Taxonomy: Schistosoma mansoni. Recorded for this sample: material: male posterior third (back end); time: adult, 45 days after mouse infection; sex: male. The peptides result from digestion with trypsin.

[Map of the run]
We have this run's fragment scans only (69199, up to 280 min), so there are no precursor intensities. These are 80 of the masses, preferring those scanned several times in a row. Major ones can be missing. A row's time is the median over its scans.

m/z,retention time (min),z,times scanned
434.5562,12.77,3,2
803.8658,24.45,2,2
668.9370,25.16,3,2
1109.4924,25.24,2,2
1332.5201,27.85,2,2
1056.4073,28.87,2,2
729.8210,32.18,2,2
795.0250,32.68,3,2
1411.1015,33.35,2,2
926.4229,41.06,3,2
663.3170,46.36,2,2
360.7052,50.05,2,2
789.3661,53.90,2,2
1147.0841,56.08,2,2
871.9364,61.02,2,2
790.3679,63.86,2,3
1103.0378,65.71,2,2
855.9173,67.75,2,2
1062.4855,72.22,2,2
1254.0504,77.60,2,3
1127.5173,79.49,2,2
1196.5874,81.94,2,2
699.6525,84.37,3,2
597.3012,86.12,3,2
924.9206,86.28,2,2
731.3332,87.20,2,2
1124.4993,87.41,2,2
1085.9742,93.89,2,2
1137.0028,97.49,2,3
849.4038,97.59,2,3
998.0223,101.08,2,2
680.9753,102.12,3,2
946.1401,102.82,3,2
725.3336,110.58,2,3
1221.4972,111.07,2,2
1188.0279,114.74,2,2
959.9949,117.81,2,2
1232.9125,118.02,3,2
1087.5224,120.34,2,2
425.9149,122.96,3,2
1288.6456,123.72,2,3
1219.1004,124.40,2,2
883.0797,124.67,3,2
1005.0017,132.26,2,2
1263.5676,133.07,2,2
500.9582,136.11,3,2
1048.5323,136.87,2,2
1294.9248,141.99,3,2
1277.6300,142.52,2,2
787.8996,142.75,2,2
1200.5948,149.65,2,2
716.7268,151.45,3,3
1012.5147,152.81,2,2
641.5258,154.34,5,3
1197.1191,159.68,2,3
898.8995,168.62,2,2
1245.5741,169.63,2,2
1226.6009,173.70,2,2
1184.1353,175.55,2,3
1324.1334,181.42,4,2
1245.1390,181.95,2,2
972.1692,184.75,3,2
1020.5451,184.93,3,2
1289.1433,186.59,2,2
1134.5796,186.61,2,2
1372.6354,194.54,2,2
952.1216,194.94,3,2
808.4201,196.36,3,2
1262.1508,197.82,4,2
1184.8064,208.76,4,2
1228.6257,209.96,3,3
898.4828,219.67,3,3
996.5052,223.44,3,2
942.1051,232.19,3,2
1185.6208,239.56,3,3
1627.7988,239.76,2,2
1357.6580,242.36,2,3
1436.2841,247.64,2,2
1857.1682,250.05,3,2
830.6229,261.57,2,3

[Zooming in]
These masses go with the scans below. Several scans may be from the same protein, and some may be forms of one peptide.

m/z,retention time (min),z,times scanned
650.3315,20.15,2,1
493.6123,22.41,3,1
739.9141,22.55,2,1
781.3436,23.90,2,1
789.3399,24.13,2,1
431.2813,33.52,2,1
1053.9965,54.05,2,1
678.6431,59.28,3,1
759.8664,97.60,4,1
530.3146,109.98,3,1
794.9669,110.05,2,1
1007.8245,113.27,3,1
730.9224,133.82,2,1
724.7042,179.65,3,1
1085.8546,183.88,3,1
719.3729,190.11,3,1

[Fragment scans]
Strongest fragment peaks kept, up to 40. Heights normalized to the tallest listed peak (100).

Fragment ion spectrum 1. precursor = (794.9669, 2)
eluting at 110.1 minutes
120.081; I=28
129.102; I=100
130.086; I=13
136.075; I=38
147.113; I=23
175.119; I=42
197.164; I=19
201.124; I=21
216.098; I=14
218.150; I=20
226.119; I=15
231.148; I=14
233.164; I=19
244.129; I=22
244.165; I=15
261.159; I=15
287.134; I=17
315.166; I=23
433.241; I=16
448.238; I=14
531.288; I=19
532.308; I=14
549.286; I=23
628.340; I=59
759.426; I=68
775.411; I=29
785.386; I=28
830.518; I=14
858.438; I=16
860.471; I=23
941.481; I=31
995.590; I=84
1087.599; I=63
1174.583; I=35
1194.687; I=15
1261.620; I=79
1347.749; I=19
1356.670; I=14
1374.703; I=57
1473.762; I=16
First choice: KLFIGGLTPLTTEAK (confidence 0.99)
Peaks accounted for: 120.081 imm. F, 129.102 y1-18, 130.086 y1-17, 147.113 y1, 201.124 y2-17, 218.150 y2, 448.238 y4, 549.286 y5, 759.426 y7, 830.518 b8, 860.471 y8, 1087.599 y11, 1347.749 y13

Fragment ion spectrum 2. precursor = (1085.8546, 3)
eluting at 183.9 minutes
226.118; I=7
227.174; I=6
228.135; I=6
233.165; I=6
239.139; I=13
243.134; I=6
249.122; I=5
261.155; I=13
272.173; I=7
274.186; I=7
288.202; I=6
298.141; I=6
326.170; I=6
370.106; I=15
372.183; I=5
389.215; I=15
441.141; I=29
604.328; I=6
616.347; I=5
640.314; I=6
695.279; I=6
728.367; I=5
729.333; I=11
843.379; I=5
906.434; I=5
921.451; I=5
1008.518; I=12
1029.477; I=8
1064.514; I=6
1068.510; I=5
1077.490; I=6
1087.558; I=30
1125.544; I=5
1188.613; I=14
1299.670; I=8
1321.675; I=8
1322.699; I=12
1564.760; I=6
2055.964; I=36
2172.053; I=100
First choice: DNKEEINPFANDDFGDISIITTTTTIENK (confidence 0.60)
Peaks accounted for: 261.155 y2, 372.183 y3-18, 604.328 y5, 729.333 b6, 843.379 b7, 1008.518 y9

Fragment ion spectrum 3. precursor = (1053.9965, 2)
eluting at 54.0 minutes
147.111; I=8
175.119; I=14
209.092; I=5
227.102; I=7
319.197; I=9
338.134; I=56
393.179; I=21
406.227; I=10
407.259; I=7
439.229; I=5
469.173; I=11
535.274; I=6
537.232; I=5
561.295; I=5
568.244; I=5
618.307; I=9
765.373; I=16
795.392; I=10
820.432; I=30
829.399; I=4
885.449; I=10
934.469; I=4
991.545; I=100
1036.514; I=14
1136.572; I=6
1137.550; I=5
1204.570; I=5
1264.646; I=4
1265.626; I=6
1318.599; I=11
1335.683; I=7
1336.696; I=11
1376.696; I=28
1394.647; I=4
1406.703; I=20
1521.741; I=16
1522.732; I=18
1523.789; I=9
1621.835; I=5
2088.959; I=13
First choice: EPEMVDAAQANRPHEIDGK (confidence 0.99)
Peaks accounted for: 147.111 y1, 209.092 b2-18, 227.102 b2, 338.134 b3-18, 469.173 b4-18, 561.295 y5, 568.244 b5-18, 795.392 y7, 934.469 y8-17, 1136.572 y10, 1264.646 y11, 1335.683 y12, 1336.696 y12 iso1, 1406.703 y13, 1521.741 y14, 1522.732 y14 iso1

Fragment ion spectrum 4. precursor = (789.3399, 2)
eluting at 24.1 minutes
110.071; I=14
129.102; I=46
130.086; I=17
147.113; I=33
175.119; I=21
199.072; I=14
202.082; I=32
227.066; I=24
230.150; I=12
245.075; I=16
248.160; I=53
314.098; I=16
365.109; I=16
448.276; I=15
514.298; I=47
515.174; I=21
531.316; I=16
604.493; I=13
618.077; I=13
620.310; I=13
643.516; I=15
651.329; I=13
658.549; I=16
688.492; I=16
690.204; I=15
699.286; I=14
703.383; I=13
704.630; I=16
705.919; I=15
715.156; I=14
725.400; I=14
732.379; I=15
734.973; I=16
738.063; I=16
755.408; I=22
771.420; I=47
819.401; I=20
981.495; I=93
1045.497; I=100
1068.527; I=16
First choice: EDSNSPESHM(ox)TVTK (confidence 0.99)
Peaks accounted for: 110.071 imm. H, 129.102 y1-18, 130.086 y1-17, 147.113 y1, 227.066 b2-18, 230.150 y2-18, 245.075 b2, 248.160 y2, 314.098 b3-18, 448.276 y4, 515.174 b5-18, 531.316 y5-64, 755.408 y7-64, 819.401 y7, 981.495 y9-64, 1045.497 y9, 1068.527 y10-64

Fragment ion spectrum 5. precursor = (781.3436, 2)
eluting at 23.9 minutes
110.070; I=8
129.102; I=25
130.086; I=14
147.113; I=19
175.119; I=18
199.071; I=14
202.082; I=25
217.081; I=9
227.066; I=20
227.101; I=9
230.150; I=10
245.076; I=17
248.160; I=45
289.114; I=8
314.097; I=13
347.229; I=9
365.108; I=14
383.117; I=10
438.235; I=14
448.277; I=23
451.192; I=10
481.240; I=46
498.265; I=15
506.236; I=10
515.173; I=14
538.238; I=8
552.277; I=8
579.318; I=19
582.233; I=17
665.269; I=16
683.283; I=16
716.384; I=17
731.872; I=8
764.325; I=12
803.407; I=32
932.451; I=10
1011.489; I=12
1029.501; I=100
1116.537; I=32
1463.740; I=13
Relative to scan 4, the neutral mass is about 15.99 Da lighter. The peaks in common include scan 4's b2, y1, y2 and y4. Moved by the same mass: that scan's y7 to 803.407, y9 to 1029.501.
First choice: EDSNSPESHMTVTK (confidence 0.99)
Peaks accounted for: 110.070 imm. H, 129.102 y1-18, 130.086 y1-17, 147.113 y1, 202.082 int. SN, 217.081 a2, 227.066 b2-18, 227.101 int. PE, 230.150 y2-18, 245.076 b2, 248.160 y2, 289.114 int. SNS, 314.097 b3-18, 347.229 y3, 448.277 y4, 451.192 int. PESH, 515.173 b5-18, 579.318 y5, 582.233 int. PESHM, 683.283 int. PESHMT, 716.384 y6, 803.407 y7, 932.451 y8, 1011.489 y9-18, 1029.501 y9, 1116.537 y10

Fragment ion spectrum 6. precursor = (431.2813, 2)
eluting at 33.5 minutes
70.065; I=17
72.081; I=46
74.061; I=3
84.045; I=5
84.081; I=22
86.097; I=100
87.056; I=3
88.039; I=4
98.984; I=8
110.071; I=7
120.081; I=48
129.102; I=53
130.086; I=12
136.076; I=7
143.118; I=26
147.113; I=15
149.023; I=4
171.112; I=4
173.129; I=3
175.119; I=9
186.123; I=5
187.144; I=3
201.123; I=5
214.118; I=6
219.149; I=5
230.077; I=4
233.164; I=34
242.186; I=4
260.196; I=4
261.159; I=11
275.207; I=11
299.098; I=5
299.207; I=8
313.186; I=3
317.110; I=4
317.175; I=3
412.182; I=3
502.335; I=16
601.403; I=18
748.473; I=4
First choice: LFVGGLKK (confidence 0.85)
Peaks accounted for: 72.081 imm. V, 84.081 imm. K-17, 86.097 imm. L/I, 120.081 imm. F, 129.102 y1-18, 130.086 y1-17, 143.118 int. GL-28, 147.113 y1, 171.112 int. GL, 214.118 int. VGG, 233.164 a2, 242.186 int. LK, 261.159 b2, 275.207 y2, 299.207 int. GLK, 502.335 y5, 601.403 y6, 748.473 y7

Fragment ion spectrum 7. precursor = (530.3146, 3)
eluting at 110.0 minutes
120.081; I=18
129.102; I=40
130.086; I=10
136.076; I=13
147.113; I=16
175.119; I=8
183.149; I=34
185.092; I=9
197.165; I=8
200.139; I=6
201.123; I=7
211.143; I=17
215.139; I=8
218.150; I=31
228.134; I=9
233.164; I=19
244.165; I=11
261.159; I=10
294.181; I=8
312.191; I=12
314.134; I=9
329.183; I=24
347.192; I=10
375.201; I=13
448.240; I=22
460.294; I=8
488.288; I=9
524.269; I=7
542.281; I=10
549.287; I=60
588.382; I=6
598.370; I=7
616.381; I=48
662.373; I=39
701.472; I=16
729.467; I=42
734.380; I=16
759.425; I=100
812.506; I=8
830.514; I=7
Same neutral mass as scan 1, at another charge and at about the same time. Recurring here: scan 1's b8, y1, y2, y4, y5 and y7.
First choice: KLFIGGLTPLTTEAK (confidence 0.99)
Peaks accounted for: 120.081 imm. F, 129.102 y1-18, 130.086 y1-17, 147.113 y1, 183.149 int. PL-28, 200.139 y2-18, 201.123 y2-17, 211.143 int. PL, 215.139 int. LT, 218.150 y2, 228.134 int. IGG, 233.164 int. LF-28, 261.159 int. LF, 294.181 int. LTP-18, 312.191 int. LTP, 329.183 y3-18, 347.192 y3, 375.201 int. FIGG, 448.240 y4, 542.281 int. PLTTE, 549.287 y5, 588.382 a6, 598.370 b6-18, 616.381 b6, 662.373 y6, 701.472 a7, 729.467 b7, 759.425 y7, 812.506 b8-18, 830.514 b8

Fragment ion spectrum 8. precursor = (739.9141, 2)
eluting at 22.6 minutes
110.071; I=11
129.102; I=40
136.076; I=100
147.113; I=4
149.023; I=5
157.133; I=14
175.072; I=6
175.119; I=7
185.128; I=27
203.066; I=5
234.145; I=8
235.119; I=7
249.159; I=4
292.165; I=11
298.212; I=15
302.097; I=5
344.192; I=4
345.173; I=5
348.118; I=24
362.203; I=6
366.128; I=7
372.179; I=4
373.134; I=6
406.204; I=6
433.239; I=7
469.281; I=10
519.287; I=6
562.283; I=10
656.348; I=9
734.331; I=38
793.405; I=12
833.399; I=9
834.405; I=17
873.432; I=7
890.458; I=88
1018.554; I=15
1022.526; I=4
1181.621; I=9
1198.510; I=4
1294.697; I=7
First choice: AILYKPHHIGSSR (confidence 0.99)
Peaks accounted for: 110.071 imm. H, 136.076 imm. Y, 157.133 a2, 175.072 int. SS, 175.119 y1, 185.128 b2, 235.119 int. PH, 292.165 int. YK, 298.212 b3, 372.179 int. PHH, 406.204 y4, 519.287 y5, 656.348 y6, 793.405 y7, 873.432 y8-17, 890.458 y8, 1018.554 y9, 1181.621 y10, 1294.697 y11

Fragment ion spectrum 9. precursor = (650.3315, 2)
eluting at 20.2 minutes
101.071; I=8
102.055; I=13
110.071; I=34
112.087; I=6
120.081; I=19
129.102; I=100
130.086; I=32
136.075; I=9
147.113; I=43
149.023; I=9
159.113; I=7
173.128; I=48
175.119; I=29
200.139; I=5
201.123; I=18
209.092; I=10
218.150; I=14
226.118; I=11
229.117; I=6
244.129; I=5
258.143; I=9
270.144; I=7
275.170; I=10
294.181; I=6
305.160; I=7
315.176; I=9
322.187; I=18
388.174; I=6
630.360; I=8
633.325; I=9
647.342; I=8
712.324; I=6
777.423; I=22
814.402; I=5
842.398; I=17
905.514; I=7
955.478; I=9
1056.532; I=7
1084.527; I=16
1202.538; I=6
First choice: SISVEHTGNVEK (confidence 0.90)
Peaks accounted for: 102.055 imm. E, 110.071 imm. H, 129.102 y1-18, 130.086 y1-17, 147.113 y1, 173.128 a2, 201.123 b2, 258.143 y2-18, 270.144 b3-18, 647.342 y6

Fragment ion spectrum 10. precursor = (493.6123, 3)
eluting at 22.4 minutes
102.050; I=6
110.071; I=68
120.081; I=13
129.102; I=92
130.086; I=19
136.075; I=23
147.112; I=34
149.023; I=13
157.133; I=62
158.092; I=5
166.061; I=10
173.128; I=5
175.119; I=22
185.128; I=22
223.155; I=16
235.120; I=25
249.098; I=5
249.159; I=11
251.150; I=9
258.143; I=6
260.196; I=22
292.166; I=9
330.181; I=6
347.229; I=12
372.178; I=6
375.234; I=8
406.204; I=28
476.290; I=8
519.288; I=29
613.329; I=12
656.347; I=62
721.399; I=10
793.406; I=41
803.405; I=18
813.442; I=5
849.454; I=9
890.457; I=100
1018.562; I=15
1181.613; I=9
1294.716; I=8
Same neutral mass as scan 8, at another charge and at about the same time. Shared peaks include scan 8's y1, y4, y5, y6, y7, y8, y9 and y10.
First choice: AILYKPHHIGSSR (confidence 0.99)
Peaks accounted for: 110.071 imm. H, 136.075 imm. Y, 157.133 a2, 158.092 y1-17, 175.119 y1, 185.128 b2, 223.155 int. HI-28, 235.120 int. PH, 251.150 int. HI, 258.143 int. IGS, 292.166 int. YK, 372.178 int. PHH, 406.204 y4, 519.288 y5, 656.347 y6, 793.406 y7, 890.457 y8, 1018.562 y9, 1181.613 y10

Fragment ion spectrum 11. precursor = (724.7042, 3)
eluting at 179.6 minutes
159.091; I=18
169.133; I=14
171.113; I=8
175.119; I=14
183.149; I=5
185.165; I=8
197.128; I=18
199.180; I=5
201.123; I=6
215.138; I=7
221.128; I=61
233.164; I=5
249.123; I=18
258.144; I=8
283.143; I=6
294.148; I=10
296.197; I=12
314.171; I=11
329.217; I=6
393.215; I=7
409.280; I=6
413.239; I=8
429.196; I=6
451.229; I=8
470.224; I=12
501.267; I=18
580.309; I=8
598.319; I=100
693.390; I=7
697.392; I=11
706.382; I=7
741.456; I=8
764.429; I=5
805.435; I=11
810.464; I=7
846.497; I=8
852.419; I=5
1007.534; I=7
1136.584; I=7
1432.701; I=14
First choice: LKDFYSQWGEIVDVVVM(ox)K (confidence 0.60)
Peaks accounted for: 159.091 imm. W, 294.148 y2, 329.217 a3, 393.215 y3, 706.382 y6, 805.435 y7

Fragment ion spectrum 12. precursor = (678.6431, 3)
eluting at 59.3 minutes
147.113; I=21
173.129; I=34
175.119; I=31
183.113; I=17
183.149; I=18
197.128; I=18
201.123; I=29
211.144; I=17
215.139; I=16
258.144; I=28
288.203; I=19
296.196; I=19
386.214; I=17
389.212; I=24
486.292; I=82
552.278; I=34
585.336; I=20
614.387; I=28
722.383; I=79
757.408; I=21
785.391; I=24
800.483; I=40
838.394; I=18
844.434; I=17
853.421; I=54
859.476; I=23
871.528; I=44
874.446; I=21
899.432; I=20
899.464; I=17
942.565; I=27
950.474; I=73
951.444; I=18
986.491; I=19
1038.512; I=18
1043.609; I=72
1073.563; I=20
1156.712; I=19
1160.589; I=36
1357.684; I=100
First choice: none found

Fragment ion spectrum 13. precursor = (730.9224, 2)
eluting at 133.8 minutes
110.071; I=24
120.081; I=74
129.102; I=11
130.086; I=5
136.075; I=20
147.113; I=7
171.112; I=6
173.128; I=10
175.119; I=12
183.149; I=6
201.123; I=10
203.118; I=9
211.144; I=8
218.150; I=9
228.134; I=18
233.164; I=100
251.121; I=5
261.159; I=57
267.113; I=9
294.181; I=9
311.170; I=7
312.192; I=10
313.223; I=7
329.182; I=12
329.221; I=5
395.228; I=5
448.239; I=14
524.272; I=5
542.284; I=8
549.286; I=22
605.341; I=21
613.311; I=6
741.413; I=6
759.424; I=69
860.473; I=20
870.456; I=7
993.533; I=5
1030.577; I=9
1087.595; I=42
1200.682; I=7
Compared with scan 1, this peptide measures about 128.09 Da lighter. The peaks in common include scan 1's y1, y2, y4, y5, y7, y8 and y11.
First choice: LFIGGLTPLTTEAK (confidence 0.99)
Peaks accounted for: 120.081 imm. F, 129.102 y1-18, 130.086 y1-17, 147.113 y1, 171.112 int. IG, 183.149 int. PL-28, 201.123 y2-17, 211.144 int. PL, 218.150 y2, 228.134 int. IGG, 233.164 a2, 261.159 b2, 294.181 int. LTP-18, 312.192 int. LTP, 329.182 y3-18, 448.239 y4, 542.284 int. PLTTE, 549.286 y5, 741.413 y7-18, 759.424 y7, 860.473 y8, 1030.577 y10, 1087.595 y11, 1200.682 y12

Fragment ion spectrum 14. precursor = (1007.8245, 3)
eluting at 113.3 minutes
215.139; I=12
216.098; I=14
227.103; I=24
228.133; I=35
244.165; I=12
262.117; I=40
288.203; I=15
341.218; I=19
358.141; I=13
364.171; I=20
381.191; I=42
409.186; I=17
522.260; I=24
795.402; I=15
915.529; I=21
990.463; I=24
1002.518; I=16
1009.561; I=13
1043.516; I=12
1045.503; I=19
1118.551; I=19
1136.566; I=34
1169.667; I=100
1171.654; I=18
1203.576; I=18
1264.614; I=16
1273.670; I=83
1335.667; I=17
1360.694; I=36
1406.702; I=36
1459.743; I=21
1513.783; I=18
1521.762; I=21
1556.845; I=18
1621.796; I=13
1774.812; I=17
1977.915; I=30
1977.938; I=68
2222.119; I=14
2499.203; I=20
First choice: GFGFITYKEPEMVDAAQANRPHEIDGK at M+1 (confidence 0.90)
Peaks accounted for: 262.117 b3, 358.141 int. PEM, 381.191 a4, 409.186 b4, 522.260 b9^2+, 795.402 y7, 1043.516 b9, 1118.551 y10-18, 1136.566 y10, 1264.614 y11, 1335.667 y12, 1406.702 y13, 1521.762 y14, 1977.938 y18, 2499.203 y22

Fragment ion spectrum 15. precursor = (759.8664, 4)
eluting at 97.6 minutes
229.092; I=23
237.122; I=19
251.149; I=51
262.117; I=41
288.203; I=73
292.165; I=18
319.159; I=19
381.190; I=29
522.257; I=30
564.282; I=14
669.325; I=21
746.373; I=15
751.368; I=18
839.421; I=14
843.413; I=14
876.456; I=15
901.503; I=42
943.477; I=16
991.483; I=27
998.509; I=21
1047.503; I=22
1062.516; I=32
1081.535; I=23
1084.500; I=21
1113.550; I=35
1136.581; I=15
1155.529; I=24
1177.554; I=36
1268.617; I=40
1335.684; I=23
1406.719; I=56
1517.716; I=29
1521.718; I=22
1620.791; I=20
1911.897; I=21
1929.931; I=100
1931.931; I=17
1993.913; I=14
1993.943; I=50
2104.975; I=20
Relative to scan 3, the neutral mass is about 929.46 Da heavier. Recurring here: scan 3's y10, y12, y13 and y14.
First choice: GFGFITYKEPEM(ox)VDAAQANRPHEIDGK (confidence 0.90)
Peaks accounted for: 262.117 b3, 319.159 y3, 522.257 b9^2+, 1136.581 y10, 1335.684 y12, 1406.719 y13, 1521.718 y14, 1620.791 y15, 1929.931 y18-64, 1993.943 y18, 2104.975 y19-18

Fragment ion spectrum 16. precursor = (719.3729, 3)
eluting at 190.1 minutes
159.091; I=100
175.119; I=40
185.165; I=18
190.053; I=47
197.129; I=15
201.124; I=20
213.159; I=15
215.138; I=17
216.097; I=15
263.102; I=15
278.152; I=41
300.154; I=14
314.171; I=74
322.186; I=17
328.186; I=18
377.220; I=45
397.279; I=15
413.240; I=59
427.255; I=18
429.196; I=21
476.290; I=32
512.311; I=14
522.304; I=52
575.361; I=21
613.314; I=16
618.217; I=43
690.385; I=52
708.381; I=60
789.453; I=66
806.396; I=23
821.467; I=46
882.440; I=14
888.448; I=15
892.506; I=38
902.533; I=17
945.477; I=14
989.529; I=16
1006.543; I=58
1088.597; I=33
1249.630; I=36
First choice: LKDFYSQWGEIVDVVVMK (confidence 0.99)
Peaks accounted for: 159.091 imm. W, 278.152 y2, 300.154 int. GEI, 314.171 int. VDV, 328.186 int. IVD, 377.220 y3, 413.240 int. VDVV, 427.255 int. IVDV, 476.290 y4, 575.361 y5, 690.385 y6, 789.453 y7, 882.440 b7, 902.533 y8, 1088.597 y10

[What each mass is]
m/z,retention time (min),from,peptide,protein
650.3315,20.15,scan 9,SISVEHTGNVEK,Spc7 domain-containing protein (A0A5K4FCC7)
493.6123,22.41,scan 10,AILYKPHHIGSSR,Putative heterogeneous nuclear ribonucleoprotein (A0A3Q0KG14)
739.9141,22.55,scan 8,AILYKPHHIGSSR,Putative heterogeneous nuclear ribonucleoprotein (A0A3Q0KG14)
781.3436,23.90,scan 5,EDSNSPESHMTVTK,Putative heterogeneous nuclear ribonucleoprotein (A0A3Q0KG14)
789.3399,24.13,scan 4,EDSNSPESHM(ox)TVTK,Putative heterogeneous nuclear ribonucleoprotein (A0A3Q0KG14)
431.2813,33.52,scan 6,LFVGGLKK,Putative heterogeneous nuclear ribonucleoprotein (A0A3Q0KG14)
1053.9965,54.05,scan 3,EPEMVDAAQANRPHEIDGK,Putative heterogeneous nuclear ribonucleoprotein (A0A3Q0KG14)
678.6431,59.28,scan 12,unassigned,-
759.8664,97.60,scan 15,GFGFITYKEPEM(ox)VDAAQANRPHEIDGK,Putative heterogeneous nuclear ribonucleoprotein (A0A3Q0KG14)
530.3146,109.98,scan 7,KLFIGGLTPLTTEAK,Putative heterogeneous nuclear ribonucleoprotein (A0A3Q0KG14)
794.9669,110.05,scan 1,KLFIGGLTPLTTEAK,Putative heterogeneous nuclear ribonucleoprotein (A0A3Q0KG14)
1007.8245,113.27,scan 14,GFGFITYKEPEMVDAAQANRPHEIDGK at M+1,Putative heterogeneous nuclear ribonucleoprotein (A0A3Q0KG14)
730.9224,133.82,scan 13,LFIGGLTPLTTEAK,Putative heterogeneous nuclear ribonucleoprotein (A0A3Q0KG14)
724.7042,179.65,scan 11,LKDFYSQWGEIVDVVVM(ox)K (uncertain),"Putative heterogeneous nuclear ribonucleoprotein (A0A3Q0KG14), if the peptide is right"
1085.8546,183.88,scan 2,DNKEEINPFANDDFGDISIITTTTTIENK (uncertain),"Spc7 domain-containing protein (A0A5K4FCC7), if the peptide is right"
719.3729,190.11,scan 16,LKDFYSQWGEIVDVVVMK,Putative heterogeneous nuclear ribonucleoprotein (A0A3Q0KG14)

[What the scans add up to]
- Scans 1, 3, 4, 5, 6, 7, 8, 10, 13, 14, 15 and 16: 8 peptides of Putative heterogeneous nuclear ribonucleoprotein (A0A3Q0KG14). These scans cover residues 18-50, 59-85, 96-117 and 165-177 of its 315 residues. Scan 11 may belong here too.